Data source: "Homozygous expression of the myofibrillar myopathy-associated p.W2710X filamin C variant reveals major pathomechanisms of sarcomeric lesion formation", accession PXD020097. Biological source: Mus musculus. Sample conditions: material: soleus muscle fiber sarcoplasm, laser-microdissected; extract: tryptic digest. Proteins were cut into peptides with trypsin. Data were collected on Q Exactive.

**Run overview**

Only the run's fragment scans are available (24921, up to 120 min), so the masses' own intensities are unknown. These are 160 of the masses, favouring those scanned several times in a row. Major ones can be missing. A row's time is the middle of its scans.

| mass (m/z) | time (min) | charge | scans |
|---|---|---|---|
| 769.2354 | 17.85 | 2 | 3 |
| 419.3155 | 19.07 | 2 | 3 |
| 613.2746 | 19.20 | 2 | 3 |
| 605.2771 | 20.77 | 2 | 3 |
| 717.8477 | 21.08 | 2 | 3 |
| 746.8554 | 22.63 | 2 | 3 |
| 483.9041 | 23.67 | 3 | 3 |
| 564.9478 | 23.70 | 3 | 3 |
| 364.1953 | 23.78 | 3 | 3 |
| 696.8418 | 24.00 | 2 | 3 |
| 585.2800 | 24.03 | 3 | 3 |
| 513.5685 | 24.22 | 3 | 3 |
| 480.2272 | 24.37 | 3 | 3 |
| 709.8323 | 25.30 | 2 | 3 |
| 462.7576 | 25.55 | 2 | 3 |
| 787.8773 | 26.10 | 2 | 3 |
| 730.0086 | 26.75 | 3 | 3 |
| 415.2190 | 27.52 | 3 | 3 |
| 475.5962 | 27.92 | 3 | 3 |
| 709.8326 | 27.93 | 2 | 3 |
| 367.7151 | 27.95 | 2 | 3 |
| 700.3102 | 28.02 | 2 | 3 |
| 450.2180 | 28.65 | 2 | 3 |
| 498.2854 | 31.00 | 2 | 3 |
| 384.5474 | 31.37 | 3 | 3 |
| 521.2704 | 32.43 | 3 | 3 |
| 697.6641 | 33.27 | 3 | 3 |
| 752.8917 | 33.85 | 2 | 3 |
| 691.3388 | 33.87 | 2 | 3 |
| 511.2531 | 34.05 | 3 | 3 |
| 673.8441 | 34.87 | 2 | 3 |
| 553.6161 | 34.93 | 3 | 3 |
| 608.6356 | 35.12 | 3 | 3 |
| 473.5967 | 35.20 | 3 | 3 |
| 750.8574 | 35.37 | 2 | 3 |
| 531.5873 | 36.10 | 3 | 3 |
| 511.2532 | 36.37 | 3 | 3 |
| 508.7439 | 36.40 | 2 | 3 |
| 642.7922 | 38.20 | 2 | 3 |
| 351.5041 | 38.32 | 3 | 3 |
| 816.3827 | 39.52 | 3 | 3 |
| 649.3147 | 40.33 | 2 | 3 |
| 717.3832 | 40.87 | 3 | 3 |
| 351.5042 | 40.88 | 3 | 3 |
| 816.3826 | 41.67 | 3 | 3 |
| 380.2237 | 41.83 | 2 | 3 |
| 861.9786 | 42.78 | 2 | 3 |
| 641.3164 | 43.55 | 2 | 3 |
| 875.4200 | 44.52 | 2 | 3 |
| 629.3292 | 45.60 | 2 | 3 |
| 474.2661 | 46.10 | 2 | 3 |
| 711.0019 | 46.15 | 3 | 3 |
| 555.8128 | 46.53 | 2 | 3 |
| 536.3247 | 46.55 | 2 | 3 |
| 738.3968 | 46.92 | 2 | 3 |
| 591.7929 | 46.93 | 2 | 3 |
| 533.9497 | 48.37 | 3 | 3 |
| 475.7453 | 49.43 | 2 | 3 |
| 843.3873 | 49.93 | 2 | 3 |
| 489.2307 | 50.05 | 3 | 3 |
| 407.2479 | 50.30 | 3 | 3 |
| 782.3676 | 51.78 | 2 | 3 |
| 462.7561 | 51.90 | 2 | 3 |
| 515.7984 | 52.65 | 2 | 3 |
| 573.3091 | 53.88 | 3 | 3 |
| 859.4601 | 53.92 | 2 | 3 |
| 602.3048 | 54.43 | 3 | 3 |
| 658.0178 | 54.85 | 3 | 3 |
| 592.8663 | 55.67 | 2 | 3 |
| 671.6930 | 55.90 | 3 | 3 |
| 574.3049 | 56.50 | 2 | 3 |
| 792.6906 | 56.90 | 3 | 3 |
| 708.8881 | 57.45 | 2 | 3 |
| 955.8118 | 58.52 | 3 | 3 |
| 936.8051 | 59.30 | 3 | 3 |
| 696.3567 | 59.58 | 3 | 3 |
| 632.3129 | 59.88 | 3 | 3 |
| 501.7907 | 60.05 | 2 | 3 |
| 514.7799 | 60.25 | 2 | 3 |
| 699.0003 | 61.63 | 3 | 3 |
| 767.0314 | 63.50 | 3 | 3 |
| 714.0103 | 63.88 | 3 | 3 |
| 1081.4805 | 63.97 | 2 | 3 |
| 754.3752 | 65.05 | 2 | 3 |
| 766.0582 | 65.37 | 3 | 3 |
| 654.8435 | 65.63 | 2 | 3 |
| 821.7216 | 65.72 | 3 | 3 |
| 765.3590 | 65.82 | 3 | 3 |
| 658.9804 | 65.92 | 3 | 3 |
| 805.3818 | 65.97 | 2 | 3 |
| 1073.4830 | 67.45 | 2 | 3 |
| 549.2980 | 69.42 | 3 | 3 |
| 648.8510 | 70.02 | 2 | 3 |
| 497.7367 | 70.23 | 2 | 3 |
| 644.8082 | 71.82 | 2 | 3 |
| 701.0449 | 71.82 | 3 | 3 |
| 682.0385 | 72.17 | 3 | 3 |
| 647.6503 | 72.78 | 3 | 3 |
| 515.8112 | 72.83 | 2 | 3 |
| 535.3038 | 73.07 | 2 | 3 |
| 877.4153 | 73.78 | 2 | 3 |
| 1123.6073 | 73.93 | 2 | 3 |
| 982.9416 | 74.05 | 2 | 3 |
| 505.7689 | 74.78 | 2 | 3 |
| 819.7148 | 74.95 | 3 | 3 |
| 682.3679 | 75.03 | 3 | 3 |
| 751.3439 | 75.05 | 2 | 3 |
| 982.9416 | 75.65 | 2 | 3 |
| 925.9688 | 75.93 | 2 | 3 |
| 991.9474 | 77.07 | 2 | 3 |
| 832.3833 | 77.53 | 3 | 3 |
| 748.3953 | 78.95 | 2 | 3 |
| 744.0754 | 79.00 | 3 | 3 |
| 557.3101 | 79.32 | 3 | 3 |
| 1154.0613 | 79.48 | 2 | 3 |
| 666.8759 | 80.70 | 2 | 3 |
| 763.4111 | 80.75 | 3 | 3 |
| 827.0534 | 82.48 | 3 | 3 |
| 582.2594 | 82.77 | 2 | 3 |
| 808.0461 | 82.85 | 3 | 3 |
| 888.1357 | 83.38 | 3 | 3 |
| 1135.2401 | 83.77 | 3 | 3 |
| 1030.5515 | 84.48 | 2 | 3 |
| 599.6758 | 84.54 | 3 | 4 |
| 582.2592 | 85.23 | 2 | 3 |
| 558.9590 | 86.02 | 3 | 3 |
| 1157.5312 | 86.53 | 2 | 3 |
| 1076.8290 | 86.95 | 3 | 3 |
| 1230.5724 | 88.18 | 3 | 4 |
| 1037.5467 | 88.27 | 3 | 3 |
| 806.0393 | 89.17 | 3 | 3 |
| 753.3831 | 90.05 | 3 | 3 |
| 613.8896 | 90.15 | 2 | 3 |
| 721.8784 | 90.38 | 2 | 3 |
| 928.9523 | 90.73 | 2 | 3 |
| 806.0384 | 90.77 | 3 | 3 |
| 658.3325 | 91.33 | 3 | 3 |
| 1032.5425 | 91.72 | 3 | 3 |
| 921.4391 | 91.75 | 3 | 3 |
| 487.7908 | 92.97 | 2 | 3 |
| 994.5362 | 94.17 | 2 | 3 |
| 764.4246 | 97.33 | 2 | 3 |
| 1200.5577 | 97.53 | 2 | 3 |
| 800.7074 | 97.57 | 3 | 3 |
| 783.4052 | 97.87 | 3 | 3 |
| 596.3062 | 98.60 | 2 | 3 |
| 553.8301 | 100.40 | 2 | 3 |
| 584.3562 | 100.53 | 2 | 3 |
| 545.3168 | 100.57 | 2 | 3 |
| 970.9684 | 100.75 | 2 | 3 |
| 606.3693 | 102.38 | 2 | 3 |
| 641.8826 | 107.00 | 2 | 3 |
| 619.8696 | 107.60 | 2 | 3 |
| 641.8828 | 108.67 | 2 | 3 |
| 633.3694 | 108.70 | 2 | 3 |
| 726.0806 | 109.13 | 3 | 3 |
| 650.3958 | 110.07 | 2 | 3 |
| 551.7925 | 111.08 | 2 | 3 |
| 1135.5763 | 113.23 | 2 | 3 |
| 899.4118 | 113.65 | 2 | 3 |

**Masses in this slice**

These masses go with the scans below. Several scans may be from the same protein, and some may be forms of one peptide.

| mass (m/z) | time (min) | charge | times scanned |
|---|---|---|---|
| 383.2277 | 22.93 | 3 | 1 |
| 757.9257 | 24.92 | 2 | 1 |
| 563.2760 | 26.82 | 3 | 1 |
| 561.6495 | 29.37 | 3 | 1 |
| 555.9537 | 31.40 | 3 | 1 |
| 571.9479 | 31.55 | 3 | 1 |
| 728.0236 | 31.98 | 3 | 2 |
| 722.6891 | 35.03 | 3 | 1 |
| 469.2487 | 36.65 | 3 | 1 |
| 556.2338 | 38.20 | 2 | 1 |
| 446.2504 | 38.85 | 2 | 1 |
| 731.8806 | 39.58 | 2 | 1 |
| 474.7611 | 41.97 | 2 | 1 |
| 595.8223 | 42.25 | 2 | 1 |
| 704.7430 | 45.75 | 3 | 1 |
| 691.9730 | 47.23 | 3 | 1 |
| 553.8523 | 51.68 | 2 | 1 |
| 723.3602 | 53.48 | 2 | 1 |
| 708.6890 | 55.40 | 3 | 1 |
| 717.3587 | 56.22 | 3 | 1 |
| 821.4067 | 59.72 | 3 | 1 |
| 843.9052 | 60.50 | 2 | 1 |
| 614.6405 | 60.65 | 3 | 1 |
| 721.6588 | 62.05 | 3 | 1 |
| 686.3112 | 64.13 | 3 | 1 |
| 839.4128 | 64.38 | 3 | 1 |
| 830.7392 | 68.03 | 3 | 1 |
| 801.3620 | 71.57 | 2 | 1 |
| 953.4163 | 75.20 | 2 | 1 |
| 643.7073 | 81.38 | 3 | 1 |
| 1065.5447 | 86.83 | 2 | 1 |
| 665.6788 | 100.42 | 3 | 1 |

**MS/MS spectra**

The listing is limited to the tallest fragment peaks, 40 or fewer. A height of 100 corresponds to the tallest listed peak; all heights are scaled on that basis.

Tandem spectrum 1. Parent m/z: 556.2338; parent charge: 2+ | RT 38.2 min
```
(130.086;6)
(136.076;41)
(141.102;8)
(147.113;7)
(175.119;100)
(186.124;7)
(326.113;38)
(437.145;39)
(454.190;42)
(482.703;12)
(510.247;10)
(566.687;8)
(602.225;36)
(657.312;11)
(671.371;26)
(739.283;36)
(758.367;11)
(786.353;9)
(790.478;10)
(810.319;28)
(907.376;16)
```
Best match: FGPAHFEC(triox)R (fairly confident, 90%)
Assignments: y(1)+ = 175.119, y(2)+ = 326.113, y(3)-H2O+ = 437.145, y(7)++ = 454.190, y(8)++ = 482.703, b(5)+ = 510.247, y(4)+ = 602.225, b(6)+ = 657.312, y(5)+ = 739.283, a(7)+ = 758.367, b(7)+ = 786.353, y(6)+ = 810.319, y(7)+ = 907.376

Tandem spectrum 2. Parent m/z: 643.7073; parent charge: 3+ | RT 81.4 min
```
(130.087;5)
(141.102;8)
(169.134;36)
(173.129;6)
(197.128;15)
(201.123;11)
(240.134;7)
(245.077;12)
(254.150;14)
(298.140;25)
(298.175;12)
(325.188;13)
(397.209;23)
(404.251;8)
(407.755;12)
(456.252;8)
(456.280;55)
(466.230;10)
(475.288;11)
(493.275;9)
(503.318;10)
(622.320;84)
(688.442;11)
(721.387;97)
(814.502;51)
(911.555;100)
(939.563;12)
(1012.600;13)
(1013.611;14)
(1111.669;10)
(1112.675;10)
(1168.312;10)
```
Best match: (cam)-VPAPAEVPVTPPTLVSGLK (leaning, 75%)
Assignments: y(1)-NH3+ = 130.087, internal-VP-CO = 169.134, internal-VT-CO = 173.129, internal-VP = 197.128, internal-VT = 201.123, internal-APA = 240.134, b(2)+ = 254.150, internal-PAE = 298.140, internal-PVT = 298.175, b(3)+ = 325.188, internal-PAEV = 397.209, y(4)+ = 404.251, y(8)++ = 407.755, y(9)++ = 456.280, internal-PAPAE = 466.230, b(5)+ = 493.275, y(5)+ = 503.318, b(6)+ = 622.320, b(7)+ = 721.387, y(8)+ = 814.502, y(9)+ = 911.555, y(10)+ = 1012.600, y(10)+ isotope = 1013.611, y(11)+ = 1111.669, y(11)+ isotope = 1112.675

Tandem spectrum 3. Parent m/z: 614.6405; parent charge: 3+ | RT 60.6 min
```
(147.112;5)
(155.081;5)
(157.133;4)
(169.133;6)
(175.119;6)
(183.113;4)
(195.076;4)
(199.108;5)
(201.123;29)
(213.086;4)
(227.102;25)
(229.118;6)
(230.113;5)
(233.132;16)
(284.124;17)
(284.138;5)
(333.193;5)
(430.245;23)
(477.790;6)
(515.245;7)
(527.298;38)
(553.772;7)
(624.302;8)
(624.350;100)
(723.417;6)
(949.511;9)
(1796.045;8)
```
Best match: TQTTTMATGPEVPPPWK (confident, 99%)
Assignments: y(1)+ = 147.112, internal-GP = 155.081, internal-PE-CO = 199.108, internal-EV-CO = 201.123, b(2)-NH3+ = 213.086, internal-PE = 227.102, internal-EV = 229.118, b(2)+ = 230.113, internal-GPE = 284.124, internal-PW = 284.138, y(2)+ = 333.193, y(3)+ = 430.245, b(5)-H2O+ = 515.245, y(4)+ = 527.298, y(5)+ = 624.350, y(6)+ = 723.417, y(8)+ = 949.511

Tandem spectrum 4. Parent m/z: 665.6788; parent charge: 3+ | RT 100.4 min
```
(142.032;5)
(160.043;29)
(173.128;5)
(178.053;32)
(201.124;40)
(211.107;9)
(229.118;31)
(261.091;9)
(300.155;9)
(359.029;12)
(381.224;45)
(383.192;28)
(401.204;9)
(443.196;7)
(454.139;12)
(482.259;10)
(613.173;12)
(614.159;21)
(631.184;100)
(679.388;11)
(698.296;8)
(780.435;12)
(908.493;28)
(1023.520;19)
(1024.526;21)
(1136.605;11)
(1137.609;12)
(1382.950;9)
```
Best match: (fo)-SIATVEMVIDGATGQLPHK (fairly confident, 85%)
Assignments: a(2)+ = 201.124, b(2)-H2O+ = 211.107, b(2)+ = 229.118, internal-EM = 261.091, b(3)+ = 300.155, y(3)+ = 381.224, b(4)-H2O+ = 383.192, b(4)+ = 401.204, b(5)-H2O+ = 482.259, y(6)+ = 679.388, y(7)+ = 780.435, y(9)+ = 908.493, y(10)+ = 1023.520, y(10)+ isotope = 1024.526, y(11)+ = 1136.605, y(11)+ isotope = 1137.609

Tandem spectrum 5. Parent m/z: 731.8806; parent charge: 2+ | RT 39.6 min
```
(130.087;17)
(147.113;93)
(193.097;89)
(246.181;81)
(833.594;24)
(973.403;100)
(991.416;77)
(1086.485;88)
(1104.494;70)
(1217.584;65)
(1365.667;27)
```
Best match: (cam)-YGTDHTSATLIVK (doubtful, 35%)
Assignments: y(1)-NH3+ = 130.087, y(1)+ = 147.113, a(1)+ = 193.097, y(2)+ = 246.181, b(9)-H2O+ = 973.403, b(9)+ = 991.416, b(10)-H2O+ = 1086.485, b(10)+ = 1104.494, b(11)+ = 1217.584

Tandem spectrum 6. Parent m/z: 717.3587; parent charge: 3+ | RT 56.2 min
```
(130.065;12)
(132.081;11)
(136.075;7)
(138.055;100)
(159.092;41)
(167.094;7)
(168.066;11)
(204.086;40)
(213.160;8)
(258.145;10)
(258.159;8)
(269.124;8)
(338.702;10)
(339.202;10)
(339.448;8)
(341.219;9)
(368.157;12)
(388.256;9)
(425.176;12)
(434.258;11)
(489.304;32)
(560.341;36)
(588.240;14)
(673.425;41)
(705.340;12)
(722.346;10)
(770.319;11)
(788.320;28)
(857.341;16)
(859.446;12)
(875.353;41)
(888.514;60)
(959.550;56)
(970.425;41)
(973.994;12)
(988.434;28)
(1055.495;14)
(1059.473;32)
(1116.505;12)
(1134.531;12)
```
Best match: TEHGYEASIAGSAIATLQK and O-linked sugar of composition HexNAc1 (+203.079 Da), position not fixed by the fragments (fairly confident, 90%)
Assignments: immonium Y = 136.075, ox HexNAc fragment = 138.055, ox HexNAc-2H2O = 168.066, ox HexNAc = 204.086, y(2)-NH3+ = 258.145, b(3)+ = 368.157, y(3)+ = 388.256, b(4)+ = 425.176, y(4)+ = 489.304, y(5)+ = 560.341, b(5)+ = 588.240, y(6)+ = 673.425, b(7)+ = 788.320, b(8)-H2O+ = 857.341, b(8)+ = 875.353, y(9)+ = 888.514, y(10)+ = 959.550, b(9)-H2O+ = 970.425, Y0++ = 973.994, b(9)+ = 988.434, b(10)+ = 1059.473, b(11)+ = 1116.505

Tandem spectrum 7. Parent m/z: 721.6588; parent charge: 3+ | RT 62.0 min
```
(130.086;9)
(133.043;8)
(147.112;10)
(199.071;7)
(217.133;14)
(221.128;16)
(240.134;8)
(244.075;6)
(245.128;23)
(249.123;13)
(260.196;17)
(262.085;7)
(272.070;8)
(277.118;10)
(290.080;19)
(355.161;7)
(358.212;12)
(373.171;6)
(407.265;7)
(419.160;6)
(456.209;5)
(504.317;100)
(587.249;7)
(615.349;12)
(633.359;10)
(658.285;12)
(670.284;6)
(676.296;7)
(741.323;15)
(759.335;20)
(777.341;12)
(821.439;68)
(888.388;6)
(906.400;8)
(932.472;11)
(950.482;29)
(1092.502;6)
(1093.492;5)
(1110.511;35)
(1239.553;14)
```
Best match: EKDTMATFEC(cam)ETSEPFIK (confident, 99%)
Assignments: y(1)-NH3+ = 130.086, immonium C(cam) = 133.043, y(1)+ = 147.112, internal-PF-CO = 217.133, internal-TF-CO = 221.128, b(2)-H2O+ = 240.134, internal-PF = 245.128, internal-TF = 249.123, y(2)+ = 260.196, internal-EC(cam)-CO = 262.085, internal-EC(cam)-H2O = 272.070, internal-FE = 277.118, internal-EC(cam) = 290.080, b(3)-H2O+ = 355.161, internal-PFI = 358.212, b(3)+ = 373.171, y(3)+ = 407.265, internal-DTMA = 419.160, b(4)-H2O+ = 456.209, y(4)+ = 504.317, b(5)-H2O+ = 587.249, y(5)-H2O+ = 615.349, y(5)+ = 633.359, b(6)-H2O+ = 658.285, b(6)+ = 676.296, b(7)-H2O+ = 759.335, b(7)+ = 777.341, y(7)+ = 821.439, b(8)-H2O+ = 906.400, y(8)-H2O+ = 932.472, y(8)+ = 950.482, y(9)-H2O+ = 1092.502, y(9)-NH3+ = 1093.492, y(9)+ = 1110.511, y(10)+ = 1239.553

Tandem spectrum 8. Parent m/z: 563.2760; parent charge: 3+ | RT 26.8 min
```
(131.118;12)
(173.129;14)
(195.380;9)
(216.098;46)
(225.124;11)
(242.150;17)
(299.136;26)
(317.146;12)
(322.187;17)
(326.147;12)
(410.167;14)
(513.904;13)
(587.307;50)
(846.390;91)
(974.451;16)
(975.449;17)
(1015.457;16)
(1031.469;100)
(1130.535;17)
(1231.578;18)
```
Best match: IQSQTVGQGSDAH(cam)FR (leaning, 70%)
Assignments: internal-QS = 216.098, b(2)-NH3+ = 225.124, b(2)+ = 242.150, internal-SQT-H2O = 299.136, internal-SQT = 317.146, y(2)+ = 322.187, y(4)+ = 587.307, y(7)+ = 846.390, y(8)+ = 974.451, y(8)+ isotope = 975.449, y(9)+ = 1031.469, y(10)+ = 1130.535, y(11)+ = 1231.578

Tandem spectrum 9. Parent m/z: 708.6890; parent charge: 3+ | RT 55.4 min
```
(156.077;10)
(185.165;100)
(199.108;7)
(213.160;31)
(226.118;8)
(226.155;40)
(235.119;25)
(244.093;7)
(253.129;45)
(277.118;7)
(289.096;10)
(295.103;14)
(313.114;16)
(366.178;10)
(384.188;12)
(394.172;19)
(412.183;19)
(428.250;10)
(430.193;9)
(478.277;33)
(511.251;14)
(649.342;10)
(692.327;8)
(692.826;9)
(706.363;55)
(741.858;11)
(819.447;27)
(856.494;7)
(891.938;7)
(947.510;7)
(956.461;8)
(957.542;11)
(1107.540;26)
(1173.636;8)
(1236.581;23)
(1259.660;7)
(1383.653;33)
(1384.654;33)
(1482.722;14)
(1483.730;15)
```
Best match: LVEGGSVVFEC(cam)QIGGNPKPH (confident, 99%)
Assignments: y(1)+ = 156.077, a(2)+ = 185.165, b(2)+ = 213.160, internal-PK = 226.155, y(2)-H2O+ = 235.119, internal-EGG = 244.093, y(2)+ = 253.129, internal-FE = 277.118, internal-C(cam)Q = 289.096, y(4)+ = 478.277, y(6)+ = 649.342, y(12)++ = 692.327, y(12)++ isotope = 692.826, y(7)+ = 706.363, y(13)++ = 741.858, y(8)+ = 819.447, y(17)++ = 891.938, y(9)+ = 947.510, y(18)++ = 956.461, y(10)+ = 1107.540, y(11)+ = 1236.581, y(12)+ = 1383.653, y(12)+ isotope = 1384.654, y(13)+ = 1482.722, y(13)+ isotope = 1483.730

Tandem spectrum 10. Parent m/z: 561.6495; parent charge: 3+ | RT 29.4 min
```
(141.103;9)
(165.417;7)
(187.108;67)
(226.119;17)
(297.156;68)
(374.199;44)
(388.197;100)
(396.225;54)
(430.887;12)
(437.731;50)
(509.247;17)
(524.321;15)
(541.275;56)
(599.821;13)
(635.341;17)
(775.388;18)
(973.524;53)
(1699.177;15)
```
Best match: RPASEPHVVPQAVKPA (fairly confident, 90%)
Assignments: y(2)+ = 187.108, internal-PQ = 226.119, internal-PQA = 297.156, b(7)++ = 388.197, internal-VPQA = 396.225, b(8)++ = 437.731, internal-PQAVK = 524.321, b(5)+ = 541.275, b(11)++ = 599.821, b(12)++ = 635.341, b(7)+ = 775.388, b(9)+ = 973.524

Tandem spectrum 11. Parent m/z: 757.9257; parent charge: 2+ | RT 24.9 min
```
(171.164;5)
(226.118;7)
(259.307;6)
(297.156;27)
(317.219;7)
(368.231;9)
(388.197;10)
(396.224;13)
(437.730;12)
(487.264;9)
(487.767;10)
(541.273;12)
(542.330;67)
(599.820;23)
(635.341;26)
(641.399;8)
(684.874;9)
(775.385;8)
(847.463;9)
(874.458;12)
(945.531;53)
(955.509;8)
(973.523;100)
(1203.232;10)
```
Relative to scan 10, the neutral mass is about 168.09 Da lighter. Recurring here: that scan's b(5)+, b(7)+, b(7)++, b(8)++, b(9)+, b(11)++ and b(12)++.
Best match: RPASEPHVVPQAVK (confident, 99%)
Assignments: internal-PQ = 226.118, internal-PQA = 297.156, y(3)+ = 317.219, b(7)++ = 388.197, internal-VPQA = 396.224, b(8)++ = 437.730, b(9)++ = 487.264, b(9)++ isotope = 487.767, b(5)+ = 541.273, y(5)+ = 542.330, b(11)++ = 599.820, b(12)++ = 635.341, y(6)+ = 641.399, b(13)++ = 684.874, b(7)+ = 775.385, b(8)+ = 874.458, a(9)+ = 945.531, b(9)-H2O+ = 955.509, b(9)+ = 973.523

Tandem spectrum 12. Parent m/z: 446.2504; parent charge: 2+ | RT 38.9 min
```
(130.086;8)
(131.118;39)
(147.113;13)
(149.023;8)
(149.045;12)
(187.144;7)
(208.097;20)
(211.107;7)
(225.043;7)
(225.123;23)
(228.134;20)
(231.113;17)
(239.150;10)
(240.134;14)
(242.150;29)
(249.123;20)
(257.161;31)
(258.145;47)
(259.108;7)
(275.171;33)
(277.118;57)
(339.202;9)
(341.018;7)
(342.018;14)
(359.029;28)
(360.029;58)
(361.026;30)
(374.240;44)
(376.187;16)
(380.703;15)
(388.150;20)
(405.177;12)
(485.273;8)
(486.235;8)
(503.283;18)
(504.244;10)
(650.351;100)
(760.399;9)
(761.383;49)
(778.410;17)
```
Best match: LQFEVQK (confident, 99%)
Assignments: y(1)-NH3+ = 130.086, y(1)+ = 147.113, b(2)-NH3+ = 225.123, internal-VQ = 228.134, b(2)+ = 242.150, internal-FE-CO = 249.123, y(2)-H2O+ = 257.161, y(2)-NH3+ = 258.145, internal-FE-H2O = 259.108, y(2)+ = 275.171, internal-FE = 277.118, y(3)+ = 374.240, internal-FEV = 376.187, y(6)-H2O++ = 380.703, internal-QFE = 405.177, y(4)-H2O+ = 485.273, y(4)+ = 503.283, internal-QFEV = 504.244, y(5)+ = 650.351, y(6)-H2O+ = 760.399, y(6)-NH3+ = 761.383, y(6)+ = 778.410

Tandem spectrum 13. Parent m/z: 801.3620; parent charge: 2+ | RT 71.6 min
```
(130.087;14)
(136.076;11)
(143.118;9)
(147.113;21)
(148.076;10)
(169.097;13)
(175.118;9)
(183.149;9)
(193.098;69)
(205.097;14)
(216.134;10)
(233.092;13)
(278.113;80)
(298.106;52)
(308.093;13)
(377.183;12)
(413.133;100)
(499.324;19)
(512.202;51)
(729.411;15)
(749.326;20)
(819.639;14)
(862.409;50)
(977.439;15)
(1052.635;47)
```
Best match: YDGIHYLDIVDC(triox)K (tentative, 45%)
Assignments: y(1)-NH3+ = 130.087, immonium Y = 136.076, y(1)+ = 147.113, y(2)+ = 298.106, y(3)+ = 413.133, y(4)+ = 512.202, b(6)+ = 749.326, b(7)+ = 862.409, b(8)+ = 977.439

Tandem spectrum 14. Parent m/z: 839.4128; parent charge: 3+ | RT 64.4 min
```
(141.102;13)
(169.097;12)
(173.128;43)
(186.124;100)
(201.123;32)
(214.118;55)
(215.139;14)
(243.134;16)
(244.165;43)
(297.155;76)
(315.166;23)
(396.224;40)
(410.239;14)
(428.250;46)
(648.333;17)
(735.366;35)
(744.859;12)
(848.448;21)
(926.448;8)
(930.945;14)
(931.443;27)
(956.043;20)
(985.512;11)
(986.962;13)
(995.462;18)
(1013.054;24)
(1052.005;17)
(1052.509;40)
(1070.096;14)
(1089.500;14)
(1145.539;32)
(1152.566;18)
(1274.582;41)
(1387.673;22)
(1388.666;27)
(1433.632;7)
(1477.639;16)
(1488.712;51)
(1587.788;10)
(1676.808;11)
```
Best match: NVTVIEGESVTLEC(cam)HISGYPSPK (confident, 99%)
Assignments: internal-VT-CO = 173.128, a(2)+ = 186.124, internal-VT = 201.123, b(2)+ = 214.118, internal-TL = 215.139, internal-IE = 243.134, y(2)+ = 244.165, b(3)-H2O+ = 297.155, b(3)+ = 315.166, b(4)-H2O+ = 396.224, y(4)-H2O+ = 410.239, y(4)+ = 428.250, y(6)+ = 648.333, y(7)+ = 735.366, y(13)++ = 744.859, y(8)+ = 848.448, b(17)-NH3++ = 926.448, y(17)++ = 930.945, y(17)++ isotope = 931.443, y(9)+ = 985.512, y(18)++ = 995.462, y(19)++ = 1052.005, y(19)++ isotope = 1052.509, y(10)+ = 1145.539, y(11)+ = 1274.582, y(12)+ = 1387.673, y(12)+ isotope = 1388.666, y(13)+ = 1488.712, y(14)+ = 1587.788

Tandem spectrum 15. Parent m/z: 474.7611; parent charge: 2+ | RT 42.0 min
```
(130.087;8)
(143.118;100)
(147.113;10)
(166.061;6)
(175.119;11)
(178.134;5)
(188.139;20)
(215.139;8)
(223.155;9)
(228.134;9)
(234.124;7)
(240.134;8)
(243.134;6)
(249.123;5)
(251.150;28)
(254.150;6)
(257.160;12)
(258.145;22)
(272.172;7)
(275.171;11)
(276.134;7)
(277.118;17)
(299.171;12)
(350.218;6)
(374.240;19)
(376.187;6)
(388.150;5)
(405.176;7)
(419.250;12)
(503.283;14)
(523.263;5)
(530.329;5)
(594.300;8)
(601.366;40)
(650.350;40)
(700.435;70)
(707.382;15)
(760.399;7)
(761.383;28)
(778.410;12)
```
Relative to scan 12, the neutral mass is about 57.02 Da heavier. Recurring here: scan 12's y(1)+, y(2)+, y(3)+, y(4)+, y(5)+ and y(6)+. Moved by the same mass: that scan's b(2)+ to 299.171.
Best match: (cam)-LQFEVQK (fairly confident, 90%)
Assignments: y(1)-NH3+ = 130.087, a(1)+ = 143.118, y(1)+ = 147.113, internal-VQ = 228.134, internal-FE-CO = 249.123, y(2)-H2O+ = 257.160, y(2)-NH3+ = 258.145, y(2)+ = 275.171, internal-QF = 276.134, internal-FE = 277.118, b(2)+ = 299.171, y(3)+ = 374.240, internal-FEV = 376.187, internal-QFE = 405.176, y(4)+ = 503.283, y(5)+ = 650.350, y(6)-H2O+ = 760.399, y(6)-NH3+ = 761.383, y(6)+ = 778.410

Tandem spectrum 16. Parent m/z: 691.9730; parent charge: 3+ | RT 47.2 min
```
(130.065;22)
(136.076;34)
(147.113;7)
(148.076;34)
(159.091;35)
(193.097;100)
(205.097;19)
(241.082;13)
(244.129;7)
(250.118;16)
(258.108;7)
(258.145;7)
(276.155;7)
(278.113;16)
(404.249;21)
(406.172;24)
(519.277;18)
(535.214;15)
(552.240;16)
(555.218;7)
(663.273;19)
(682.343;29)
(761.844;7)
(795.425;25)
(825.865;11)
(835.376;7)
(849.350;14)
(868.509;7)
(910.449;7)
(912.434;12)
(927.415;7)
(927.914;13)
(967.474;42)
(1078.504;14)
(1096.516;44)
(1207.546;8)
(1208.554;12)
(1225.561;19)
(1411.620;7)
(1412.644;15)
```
Best match: (cam)-YGQEQWEEGDLYDKEK (fairly confident, 90%)
Assignments: immonium Y = 136.076, y(1)+ = 147.113, immonium W = 159.091, a(1)+ = 193.097, internal-DK = 244.129, a(2)+ = 250.118, internal-QE = 258.108, y(2)-H2O+ = 258.145, y(2)+ = 276.155, b(2)+ = 278.113, y(3)+ = 404.249, b(3)+ = 406.172, y(4)+ = 519.277, b(4)+ = 535.214, b(5)+ = 663.273, y(5)+ = 682.343, y(12)-NH3++ = 761.844, y(6)+ = 795.425, y(13)-H2O++ = 825.865, b(6)+ = 849.350, y(7)+ = 910.449, y(15)++ = 927.415, y(15)++ isotope = 927.914, y(8)+ = 967.474, y(9)-H2O+ = 1078.504, y(9)+ = 1096.516, y(10)-H2O+ = 1207.546, y(10)+ = 1225.561

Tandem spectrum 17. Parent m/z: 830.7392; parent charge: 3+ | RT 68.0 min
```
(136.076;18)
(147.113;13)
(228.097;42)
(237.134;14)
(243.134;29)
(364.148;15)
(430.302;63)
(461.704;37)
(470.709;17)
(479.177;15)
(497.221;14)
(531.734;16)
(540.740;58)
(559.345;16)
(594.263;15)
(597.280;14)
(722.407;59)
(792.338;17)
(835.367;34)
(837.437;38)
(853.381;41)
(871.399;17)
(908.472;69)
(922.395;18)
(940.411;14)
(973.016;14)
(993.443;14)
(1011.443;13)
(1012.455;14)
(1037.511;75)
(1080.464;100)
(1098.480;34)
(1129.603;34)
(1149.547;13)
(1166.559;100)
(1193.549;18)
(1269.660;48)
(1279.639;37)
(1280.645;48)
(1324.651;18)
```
Best match: NK(fo)HGETSASASLLEEADYEALVK (fairly confident, 90%)
Assignments: b(2)++ = 136.076, y(1)+ = 147.113, internal-LE = 243.134, internal-YEA = 364.148, y(4)+ = 430.302, b(9)-H2O++ = 461.704, b(9)++ = 470.709, internal-EADY = 479.177, b(10)-H2O++ = 497.221, b(11)-H2O++ = 540.740, y(5)+ = 559.345, b(5)+ = 594.263, b(12)-H2O++ = 597.280, y(6)+ = 722.407, b(8)-H2O+ = 835.367, y(7)+ = 837.437, b(8)+ = 853.381, y(8)+ = 908.472, b(9)-H2O+ = 922.395, b(9)+ = 940.411, b(10)-H2O+ = 993.443, b(10)+ = 1011.443, b(10)+ isotope = 1012.455, y(9)+ = 1037.511, b(11)-H2O+ = 1080.464, b(11)+ = 1098.480, y(10)+ = 1166.559, b(12)-H2O+ = 1193.549, y(11)+ = 1279.639, y(11)+ isotope = 1280.645, b(13)+ = 1324.651

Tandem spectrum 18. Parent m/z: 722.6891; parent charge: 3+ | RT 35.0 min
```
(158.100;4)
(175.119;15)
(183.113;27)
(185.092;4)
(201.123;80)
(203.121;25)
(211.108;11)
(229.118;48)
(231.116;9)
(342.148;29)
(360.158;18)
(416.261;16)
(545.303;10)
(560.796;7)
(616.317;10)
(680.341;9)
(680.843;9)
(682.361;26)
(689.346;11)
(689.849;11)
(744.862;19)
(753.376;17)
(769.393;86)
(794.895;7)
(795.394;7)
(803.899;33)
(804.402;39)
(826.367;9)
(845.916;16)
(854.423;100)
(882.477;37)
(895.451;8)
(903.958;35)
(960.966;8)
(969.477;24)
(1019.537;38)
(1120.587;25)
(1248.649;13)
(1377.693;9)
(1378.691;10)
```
Best match: EVMVTTQEQTHISHEQIR (confident, 99%)
Assignments: y(1)+ = 175.119, a(2)+ = 201.123, internal-VM-CO = 203.121, b(2)-H2O+ = 211.108, b(2)+ = 229.118, internal-VM = 231.116, b(3)-H2O+ = 342.148, b(3)+ = 360.158, y(3)+ = 416.261, y(4)+ = 545.303, y(9)++ = 560.796, y(10)-NH3++ = 616.317, y(11)-H2O++ = 680.341, y(11)-H2O++ isotope = 680.843, y(5)+ = 682.361, y(11)++ = 689.346, y(11)++ isotope = 689.849, y(12)-NH3++ = 744.862, y(12)++ = 753.376, y(6)+ = 769.393, y(13)-H2O++ = 794.895, y(13)-H2O++ isotope = 795.394, y(13)++ = 803.899, y(13)++ isotope = 804.402, y(14)-NH3++ = 845.916, y(14)++ = 854.423, y(7)+ = 882.477, y(15)-NH3++ = 895.451, y(15)++ = 903.958, y(16)-NH3++ = 960.966, y(16)++ = 969.477, y(8)+ = 1019.537, y(9)+ = 1120.587, y(10)+ = 1248.649, y(11)+ = 1377.693, y(11)+ isotope = 1378.691

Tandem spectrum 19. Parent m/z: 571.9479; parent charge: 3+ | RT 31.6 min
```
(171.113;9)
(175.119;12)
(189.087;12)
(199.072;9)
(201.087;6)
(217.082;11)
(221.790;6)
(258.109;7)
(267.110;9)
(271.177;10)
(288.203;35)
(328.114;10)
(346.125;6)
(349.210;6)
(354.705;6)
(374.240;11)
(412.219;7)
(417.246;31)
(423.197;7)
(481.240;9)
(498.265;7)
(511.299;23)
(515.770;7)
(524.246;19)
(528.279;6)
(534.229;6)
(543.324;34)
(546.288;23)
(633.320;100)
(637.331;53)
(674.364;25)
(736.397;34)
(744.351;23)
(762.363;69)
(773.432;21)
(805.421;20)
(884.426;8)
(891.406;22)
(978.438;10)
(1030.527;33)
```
Best match: ITHEK(fo)VSEESEELR (fairly confident, 90%)
Assignments: y(1)+ = 175.119, internal-SE-CO = 189.087, internal-SE-H2O = 199.072, internal-SE = 217.082, internal-HE = 267.110, y(2)-NH3+ = 271.177, y(2)+ = 288.203, internal-SEE-H2O = 328.114, internal-SEE = 346.125, b(7)++ = 412.219, y(3)+ = 417.246, internal-HEK(fo) = 423.197, b(4)+ = 481.240, internal-THEK(fo) = 524.246, y(4)-H2O+ = 528.279, y(4)+ = 546.288, y(5)+ = 633.320, b(5)+ = 637.331, b(6)+ = 736.397, y(6)-H2O+ = 744.351, y(6)+ = 762.363, b(7)-H2O+ = 805.421, y(7)+ = 891.406, y(8)+ = 978.438

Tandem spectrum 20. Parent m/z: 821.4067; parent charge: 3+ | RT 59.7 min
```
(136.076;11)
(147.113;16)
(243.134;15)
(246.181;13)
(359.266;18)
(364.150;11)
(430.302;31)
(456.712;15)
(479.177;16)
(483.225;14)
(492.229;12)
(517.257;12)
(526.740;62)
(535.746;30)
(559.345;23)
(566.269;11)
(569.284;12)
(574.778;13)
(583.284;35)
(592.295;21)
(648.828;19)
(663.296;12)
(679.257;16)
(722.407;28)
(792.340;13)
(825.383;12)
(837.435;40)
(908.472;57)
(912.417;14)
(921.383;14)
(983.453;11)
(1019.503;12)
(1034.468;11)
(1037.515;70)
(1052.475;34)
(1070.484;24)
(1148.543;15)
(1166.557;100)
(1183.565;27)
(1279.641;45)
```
Relative to scan 17, the neutral mass is about 28.00 Da lighter. The peaks in common include scan 17's y(4)+, y(5)+, y(6)+, y(7)+, y(8)+, y(9)+, y(10)+ and y(11)+. Moved by the same mass, divided by the ion's charge: that scan's b(5)+ to 566.269, b(8)+ to 825.383, b(9)+ to 912.417, b(9)++ to 456.712, b(10)+ to 983.453.
Best match: NKHGETSASASLLEEADYEALVK (confident, 99%)
Assignments: immonium Y = 136.076, y(1)+ = 147.113, internal-LE = 243.134, y(2)+ = 246.181, y(3)+ = 359.266, internal-YEA = 364.150, y(4)+ = 430.302, b(9)++ = 456.712, internal-EADY = 479.177, b(10)-H2O++ = 483.225, b(10)++ = 492.229, b(11)-H2O++ = 526.740, b(11)++ = 535.746, y(5)+ = 559.345, b(5)+ = 566.269, y(10)-H2O++ = 574.778, b(12)-H2O++ = 583.284, b(13)++ = 648.828, y(6)+ = 722.407, b(8)+ = 825.383, y(7)+ = 837.435, y(8)+ = 908.472, b(9)+ = 912.417, b(10)+ = 983.453, y(9)-H2O+ = 1019.503, y(9)+ = 1037.515, b(20)++ = 1052.475, b(11)+ = 1070.484, y(10)-H2O+ = 1148.543, y(10)+ = 1166.557, b(12)+ = 1183.565, y(11)+ = 1279.641

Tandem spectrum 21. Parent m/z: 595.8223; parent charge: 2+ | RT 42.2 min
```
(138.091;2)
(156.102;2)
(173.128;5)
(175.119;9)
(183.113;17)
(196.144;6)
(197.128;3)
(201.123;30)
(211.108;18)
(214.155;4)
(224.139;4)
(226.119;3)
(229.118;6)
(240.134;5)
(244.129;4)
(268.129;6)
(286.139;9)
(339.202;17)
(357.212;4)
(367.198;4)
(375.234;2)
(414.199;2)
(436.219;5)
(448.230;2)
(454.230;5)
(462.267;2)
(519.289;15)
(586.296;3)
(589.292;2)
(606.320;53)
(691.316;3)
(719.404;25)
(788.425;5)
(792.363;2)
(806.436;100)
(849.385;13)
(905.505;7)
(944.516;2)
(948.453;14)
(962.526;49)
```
Best match: EVGVSISGSTVR (confident, 99%)
Assignments: y(1)+ = 175.119, a(2)+ = 201.123, b(2)-H2O+ = 211.108, internal-GVS-H2O = 226.119, b(2)+ = 229.118, internal-GVS = 244.129, b(3)-H2O+ = 268.129, b(3)+ = 286.139, internal-GVSI = 357.212, b(4)-H2O+ = 367.198, y(3)+ = 375.234, b(5)-H2O+ = 454.230, y(4)+ = 462.267, y(5)+ = 519.289, y(6)-NH3+ = 589.292, y(6)+ = 606.320, y(7)+ = 719.404, y(8)-H2O+ = 788.425, y(8)+ = 806.436, y(9)+ = 905.505, y(10)-H2O+ = 944.516, y(10)+ = 962.526
Apparently also in the isolation window: QLVGTNEWSR/2 at m/z 595.30, with y(3)+ = 448.230, y(5)+ = 691.316, y(6)+ = 792.363, y(7)+ = 849.385, y(8)+ = 948.453

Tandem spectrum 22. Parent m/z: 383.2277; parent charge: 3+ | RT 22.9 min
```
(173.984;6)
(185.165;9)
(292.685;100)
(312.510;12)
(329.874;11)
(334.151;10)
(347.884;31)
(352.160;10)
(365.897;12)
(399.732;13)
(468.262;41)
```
Best match: LVHVDK(fo)RPR (doubtful, 35%)
Assignments: a(2)+ = 185.165, y(4)++ = 292.685, y(7)+++ = 312.510, internal-HVD = 352.160, y(6)++ = 399.732, y(7)++ = 468.262

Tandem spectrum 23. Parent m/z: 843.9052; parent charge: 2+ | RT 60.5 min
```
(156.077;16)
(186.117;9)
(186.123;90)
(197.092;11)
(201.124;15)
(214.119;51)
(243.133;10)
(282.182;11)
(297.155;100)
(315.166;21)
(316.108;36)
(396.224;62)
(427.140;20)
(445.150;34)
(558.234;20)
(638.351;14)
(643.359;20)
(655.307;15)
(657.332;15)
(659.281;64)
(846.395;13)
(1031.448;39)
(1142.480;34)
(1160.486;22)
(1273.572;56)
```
Compared with scan 14, the neutral mass is about 829.42 Da lighter. Recurring here: scan 14's b(2)+ and b(3)+. Moved by the same mass: scan 14's y(11)+ to 445.150 (y(3)+ here), y(13)+ to 659.281 (y(5)+ here).
Best match: NVTVIEGESVTLEC(cam)H (confident, 99%)
Assignments: y(1)+ = 156.077, a(2)+ = 186.123, b(2)-NH3+ = 197.092, internal-VT = 201.124, b(2)+ = 214.119, internal-IE = 243.133, b(3)-H2O+ = 297.155, b(3)+ = 315.166, y(2)+ = 316.108, b(4)-H2O+ = 396.224, y(3)-H2O+ = 427.140, y(3)+ = 445.150, y(4)+ = 558.234, b(6)-H2O+ = 638.351, y(5)+ = 659.281, y(9)+ = 1031.448, y(10)-H2O+ = 1142.480, y(10)+ = 1160.486, y(11)+ = 1273.572

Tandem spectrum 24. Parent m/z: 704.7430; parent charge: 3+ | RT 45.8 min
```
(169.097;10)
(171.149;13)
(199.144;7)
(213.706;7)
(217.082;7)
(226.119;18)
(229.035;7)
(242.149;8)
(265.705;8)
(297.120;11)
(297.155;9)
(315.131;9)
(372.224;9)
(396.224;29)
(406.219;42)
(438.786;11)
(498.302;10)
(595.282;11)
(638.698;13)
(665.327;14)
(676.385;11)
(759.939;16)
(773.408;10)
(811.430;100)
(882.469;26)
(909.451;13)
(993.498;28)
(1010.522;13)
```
Best match: VVPQAVKPAVIQAPSETHIK (fairly confident, 90%)
Assignments: internal-PA = 169.097, a(2)+ = 171.149, b(2)+ = 199.144, internal-SE = 217.082, internal-PQ = 226.119, internal-IQ = 242.149, internal-PQA = 297.155, internal-VPQA = 396.224, y(7)++ = 406.219, y(4)+ = 498.302, y(18)+++ = 638.698, internal-PSETHI = 665.327, y(14)++ = 759.939, y(7)+ = 811.430, y(8)+ = 882.469, y(9)-NH3+ = 993.498, y(9)+ = 1010.522

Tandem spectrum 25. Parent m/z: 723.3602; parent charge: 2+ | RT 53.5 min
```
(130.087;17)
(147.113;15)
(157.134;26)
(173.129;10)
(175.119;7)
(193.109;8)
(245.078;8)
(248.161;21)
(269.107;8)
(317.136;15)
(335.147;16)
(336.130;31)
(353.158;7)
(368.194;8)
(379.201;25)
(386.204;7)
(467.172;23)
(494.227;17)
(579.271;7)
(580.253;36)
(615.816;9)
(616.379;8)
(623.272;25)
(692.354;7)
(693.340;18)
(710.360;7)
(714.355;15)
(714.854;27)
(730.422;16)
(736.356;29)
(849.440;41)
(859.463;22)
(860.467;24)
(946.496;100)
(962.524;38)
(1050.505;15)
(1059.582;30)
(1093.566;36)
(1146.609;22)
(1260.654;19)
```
Best match: QSHMLLIEDMTK (confident, 99%)
Assignments: y(1)-NH3+ = 130.087, y(1)+ = 147.113, internal-ED = 245.078, y(2)+ = 248.161, internal-HM = 269.107, b(3)-H2O+ = 335.147, b(3)-NH3+ = 336.130, b(3)+ = 353.158, y(3)+ = 379.201, b(4)-NH3+ = 467.172, y(4)+ = 494.227, b(5)-H2O+ = 579.271, b(5)-NH3+ = 580.253, y(10)++ = 615.816, y(5)+ = 623.272, b(6)-H2O+ = 692.354, b(6)-NH3+ = 693.340, b(6)+ = 710.360, p-H2O++ = 714.355, p-NH3++ = 714.854, y(6)+ = 736.356, y(7)+ = 849.440, y(8)+ = 962.524, y(9)+ = 1093.566

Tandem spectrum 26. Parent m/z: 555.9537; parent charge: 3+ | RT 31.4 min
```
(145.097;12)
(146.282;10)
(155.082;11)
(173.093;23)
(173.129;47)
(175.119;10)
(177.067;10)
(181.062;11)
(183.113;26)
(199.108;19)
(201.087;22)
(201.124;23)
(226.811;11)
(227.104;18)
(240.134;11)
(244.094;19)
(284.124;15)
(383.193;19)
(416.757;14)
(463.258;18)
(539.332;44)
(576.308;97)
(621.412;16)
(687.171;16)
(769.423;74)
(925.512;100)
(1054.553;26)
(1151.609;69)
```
Best match: VTAENPEGVTEHK(fo)VK (tentative, 40%)
Assignments: internal-TA-CO = 145.097, internal-TA-H2O = 155.082, internal-TA = 173.093, a(2)+ = 173.129, b(2)-H2O+ = 183.113, internal-PE-CO = 199.108, internal-AE = 201.087, b(2)+ = 201.124, internal-PE = 227.104, internal-EN = 244.094, internal-PEG = 284.124, b(4)-H2O+ = 383.193, y(8)++ = 463.258, y(4)+ = 539.332, y(10)++ = 576.308, y(6)+ = 769.423, y(8)+ = 925.512, y(9)+ = 1054.553, y(10)+ = 1151.609

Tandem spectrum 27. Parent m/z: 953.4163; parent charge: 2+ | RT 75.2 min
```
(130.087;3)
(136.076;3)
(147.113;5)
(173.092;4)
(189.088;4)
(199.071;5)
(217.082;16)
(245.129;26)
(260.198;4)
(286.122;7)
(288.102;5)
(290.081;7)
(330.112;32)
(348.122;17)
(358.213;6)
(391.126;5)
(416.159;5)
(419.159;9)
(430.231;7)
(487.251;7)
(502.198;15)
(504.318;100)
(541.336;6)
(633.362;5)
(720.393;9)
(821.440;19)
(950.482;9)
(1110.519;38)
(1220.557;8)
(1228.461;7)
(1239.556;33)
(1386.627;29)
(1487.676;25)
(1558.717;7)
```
Compared with scan 7, the neutral mass is about 257.14 Da lighter. Shared peaks include that scan's y(1)+, y(2)+, y(4)+, y(5)+, y(7)+, y(8)+, y(9)+ and y(10)+. Moved by the same mass: that scan's b(6)+ to 419.159 (b(4)+ here).
Best match: DTMATFEC(cam)ETSEPFIK (confident, 99%)
Assignments: y(1)-NH3+ = 130.087, y(1)+ = 147.113, internal-AT = 173.092, a(2)+ = 189.088, b(2)-H2O+ = 199.071, b(2)+ = 217.082, internal-PF = 245.129, y(2)+ = 260.198, internal-EC(cam) = 290.081, b(3)-H2O+ = 330.112, b(3)+ = 348.122, internal-PFI = 358.213, internal-C(cam)ET = 391.126, b(4)+ = 419.159, b(5)-H2O+ = 502.198, y(4)+ = 504.318, y(5)+ = 633.362, y(6)+ = 720.393, y(7)+ = 821.440, y(8)+ = 950.482, y(9)+ = 1110.519, y(10)+ = 1239.556, y(11)+ = 1386.627, y(12)+ = 1487.676, y(13)+ = 1558.717

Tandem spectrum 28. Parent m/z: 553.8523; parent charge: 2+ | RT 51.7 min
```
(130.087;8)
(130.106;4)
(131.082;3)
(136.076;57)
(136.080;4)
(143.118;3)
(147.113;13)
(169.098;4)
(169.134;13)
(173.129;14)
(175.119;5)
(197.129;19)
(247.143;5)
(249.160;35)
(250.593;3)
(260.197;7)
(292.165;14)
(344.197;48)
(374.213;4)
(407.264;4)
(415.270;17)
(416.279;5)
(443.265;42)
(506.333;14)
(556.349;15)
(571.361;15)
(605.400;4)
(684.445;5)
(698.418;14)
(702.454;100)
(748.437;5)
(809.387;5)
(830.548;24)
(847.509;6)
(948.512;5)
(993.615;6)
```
Best match: LYKPVFVLK (confident, 99%)
Assignments: y(1)-NH3+ = 130.087, immonium Y = 136.076, y(1)+ = 147.113, internal-PV-CO = 169.134, internal-PV = 197.129, internal-VF = 247.143, a(2)+ = 249.160, y(2)+ = 260.197, internal-YK = 292.165, internal-PVF = 344.197, y(7)-NH3++ = 407.264, internal-PVFV = 443.265, y(4)+ = 506.333, internal-PVFVL = 556.349, y(5)+ = 605.400, y(6)+ = 702.454, b(6)+ = 748.437, y(7)+ = 830.548, b(7)+ = 847.509, y(8)+ = 993.615

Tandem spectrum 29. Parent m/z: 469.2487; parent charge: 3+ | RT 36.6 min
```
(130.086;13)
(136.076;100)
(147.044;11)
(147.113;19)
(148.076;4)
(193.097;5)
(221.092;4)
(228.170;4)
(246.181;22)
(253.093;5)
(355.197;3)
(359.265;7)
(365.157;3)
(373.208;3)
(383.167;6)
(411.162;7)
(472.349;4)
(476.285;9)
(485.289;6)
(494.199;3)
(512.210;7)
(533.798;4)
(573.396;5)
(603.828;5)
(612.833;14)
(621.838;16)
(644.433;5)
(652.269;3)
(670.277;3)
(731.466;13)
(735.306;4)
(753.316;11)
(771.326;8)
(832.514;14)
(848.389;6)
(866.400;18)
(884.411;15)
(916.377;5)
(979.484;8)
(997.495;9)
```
Best match: YGTDHTSATLIVK (confident, 99%)
Assignments: y(1)-NH3+ = 130.086, immonium Y = 136.076, y(1)+ = 147.113, a(2)+ = 193.097, b(2)+ = 221.092, y(2)-H2O+ = 228.170, y(2)+ = 246.181, internal-DH = 253.093, y(3)+ = 359.265, internal-SATL = 373.208, internal-GTDH = 411.162, y(4)+ = 472.349, y(9)-H2O++ = 476.285, y(9)++ = 485.289, y(10)-H2O++ = 533.798, y(5)+ = 573.396, y(12)-H2O++ = 612.833, y(12)++ = 621.838, y(6)+ = 644.433, y(7)+ = 731.466, y(8)+ = 832.514, b(9)-H2O+ = 916.377

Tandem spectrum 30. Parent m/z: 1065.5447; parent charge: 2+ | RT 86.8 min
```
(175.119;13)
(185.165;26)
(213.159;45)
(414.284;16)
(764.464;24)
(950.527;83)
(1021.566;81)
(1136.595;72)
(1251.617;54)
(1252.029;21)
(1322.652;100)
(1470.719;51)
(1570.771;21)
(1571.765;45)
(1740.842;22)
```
Best match: LVISM(ox)TFADDAGEYTIVIR (confident, 99%)
Assignments: y(1)+ = 175.119, a(2)+ = 185.165, b(2)+ = 213.159, y(6)+ = 764.464, y(8)+ = 950.527, y(9)+ = 1021.566, y(10)+ = 1136.595, y(11)+ = 1251.617, y(12)+ = 1322.652, y(14)+ = 1570.771, y(16)-CH4SO+ = 1740.842

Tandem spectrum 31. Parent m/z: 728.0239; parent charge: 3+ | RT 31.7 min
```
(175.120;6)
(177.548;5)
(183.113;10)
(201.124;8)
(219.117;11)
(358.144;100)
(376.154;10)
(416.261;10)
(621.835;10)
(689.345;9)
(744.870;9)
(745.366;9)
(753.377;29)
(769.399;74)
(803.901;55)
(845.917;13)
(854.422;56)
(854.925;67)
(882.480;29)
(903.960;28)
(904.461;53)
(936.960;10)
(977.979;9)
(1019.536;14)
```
Compared with scan 18, the neutral mass is about 16.00 Da heavier. Recurring here: scan 18's y(6)+, y(7)+, y(8)+, y(11)++, y(12)++, y(13)++, y(14)++ and y(15)++. Shifted by that mass: that scan's b(3)+ to 376.154.
Best match: EVM(ox)VTTQEQTHISHEQIR (confident, 99%)
Assignments: y(1)+ = 175.120, a(2)+ = 201.124, b(3)-H2O+ = 358.144, b(3)+ = 376.154, y(3)+ = 416.261, y(11)++ = 689.345, y(12)-NH3++ = 744.870, y(12)-NH3++ isotope = 745.366, y(12)++ = 753.377, y(6)+ = 769.399, y(13)++ = 803.901, y(14)-NH3++ = 845.917, y(14)++ = 854.422, y(14)++ isotope = 854.925, y(7)+ = 882.480, y(15)++ = 903.960, y(15)++ isotope = 904.461, y(8)+ = 1019.536

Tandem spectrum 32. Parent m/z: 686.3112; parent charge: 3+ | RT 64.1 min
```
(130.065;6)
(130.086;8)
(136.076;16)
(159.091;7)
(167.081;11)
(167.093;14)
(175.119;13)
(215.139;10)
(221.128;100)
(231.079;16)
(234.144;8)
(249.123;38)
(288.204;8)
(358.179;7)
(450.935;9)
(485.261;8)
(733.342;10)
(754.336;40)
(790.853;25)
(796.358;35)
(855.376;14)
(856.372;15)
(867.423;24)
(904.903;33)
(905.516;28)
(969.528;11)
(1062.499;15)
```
Best match: TFVEDQEFH(cam)ISSFEER (doubtful, 30%) or TFVEDQE(cam)FHISSFEER (doubtful, 5%)
Assignments under the best match: y(1)+ = 175.119, a(2)+ = 221.128, b(2)+ = 249.123, y(11)++ = 733.342, y(6)+ = 754.336, y(12)++ = 790.853, y(13)++ = 855.376, y(7)+ = 867.423, y(14)++ = 904.903

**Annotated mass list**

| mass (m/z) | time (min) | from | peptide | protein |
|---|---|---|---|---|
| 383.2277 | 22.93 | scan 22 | LVHVDK(fo)RPR (only a guess) | Ttn, if the peptide is right |
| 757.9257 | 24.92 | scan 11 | RPASEPHVVPQAVK | Ttn |
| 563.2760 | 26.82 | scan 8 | IQSQTVGQGSDAH(cam)FR (uncertain) | Ttn, if the peptide is right |
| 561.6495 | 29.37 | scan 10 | RPASEPHVVPQAVKPA | Ttn |
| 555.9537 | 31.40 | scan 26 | VTAENPEGVTEHK(fo)VK (only a guess) | Ttn, if the peptide is right |
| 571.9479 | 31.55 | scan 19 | ITHEK(fo)VSEESEELR | Ttn |
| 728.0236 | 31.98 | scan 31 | EVM(ox)VTTQEQTHISHEQIR | Ttn |
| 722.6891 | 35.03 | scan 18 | EVMVTTQEQTHISHEQIR | Ttn |
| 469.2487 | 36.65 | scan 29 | YGTDHTSATLIVK | Ttn |
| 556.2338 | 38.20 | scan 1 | FGPAHFEC(triox)R | Ttn |
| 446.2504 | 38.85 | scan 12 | LQFEVQK | Ttn |
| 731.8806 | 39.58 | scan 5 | (cam)-YGTDHTSATLIVK (only a guess) | Ttn, if the peptide is right |
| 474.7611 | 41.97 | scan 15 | (cam)-LQFEVQK | Ttn |
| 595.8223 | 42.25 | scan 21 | EVGVSISGSTVR | Ttn |
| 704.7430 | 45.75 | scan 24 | VVPQAVKPAVIQAPSETHIK | Ttn |
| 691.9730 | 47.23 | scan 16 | (cam)-YGQEQWEEGDLYDKEK | Ttn |
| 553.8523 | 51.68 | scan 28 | LYKPVFVLK | Ttn |
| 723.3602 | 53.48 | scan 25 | QSHMLLIEDMTK | Ttn |
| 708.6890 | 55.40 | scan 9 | LVEGGSVVFEC(cam)QIGGNPKPH | Ttn |
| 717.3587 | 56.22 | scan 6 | TEHGYEASIAGSAIATLQK + O-linked sugar of composition HexNAc1 (+203.079 Da) (site open) | Ttn |
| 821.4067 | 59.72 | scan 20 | NKHGETSASASLLEEADYEALVK | Ttn |
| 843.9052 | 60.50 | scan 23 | NVTVIEGESVTLEC(cam)H | Ttn |
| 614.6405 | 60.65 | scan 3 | TQTTTMATGPEVPPPWK | Ttn |
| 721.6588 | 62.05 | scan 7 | EKDTMATFEC(cam)ETSEPFIK | Ttn |
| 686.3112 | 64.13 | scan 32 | TFVEDQEFH(cam)ISSFEER (only a guess) | Ttn, if the peptide is right |
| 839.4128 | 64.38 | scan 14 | NVTVIEGESVTLEC(cam)HISGYPSPK | Ttn |
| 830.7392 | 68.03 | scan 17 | NK(fo)HGETSASASLLEEADYEALVK | Ttn |
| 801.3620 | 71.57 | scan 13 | YDGIHYLDIVDC(triox)K (only a guess) | Ttn, if the peptide is right |
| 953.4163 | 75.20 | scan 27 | DTMATFEC(cam)ETSEPFIK | Ttn |
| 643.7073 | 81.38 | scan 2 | (cam)-VPAPAEVPVTPPTLVSGLK (uncertain) | Ttn, if the peptide is right |
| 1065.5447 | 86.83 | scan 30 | LVISM(ox)TFADDAGEYTIVIR | Ttn |
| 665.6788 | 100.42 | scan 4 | (fo)-SIATVEMVIDGATGQLPHK | Ttn |

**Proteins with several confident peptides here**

- Scans 1, 3, 4, 6, 7, 9, 10, 11, 12, 14, 15, 16, 17, 18, 19, 20, 21, 23, 24, 25, 27, 28, 29, 30 and 31: 22 peptides of Titin (Ttn, A2ASS6). These scans cover residues 233-251, 329-345, 496-513, 753-779, 827-845, 904-915, 954-976, 1095-1114, 1143-1184, 1460-1468, 1690-1705, 1723-1731, 1789-1801, 1963-1969, 1991-2004, 2193-2210 and 2414-2425 of its 35213 residues. Scans 2, 5, 8, 13, 22, 26 and 32 may belong here too.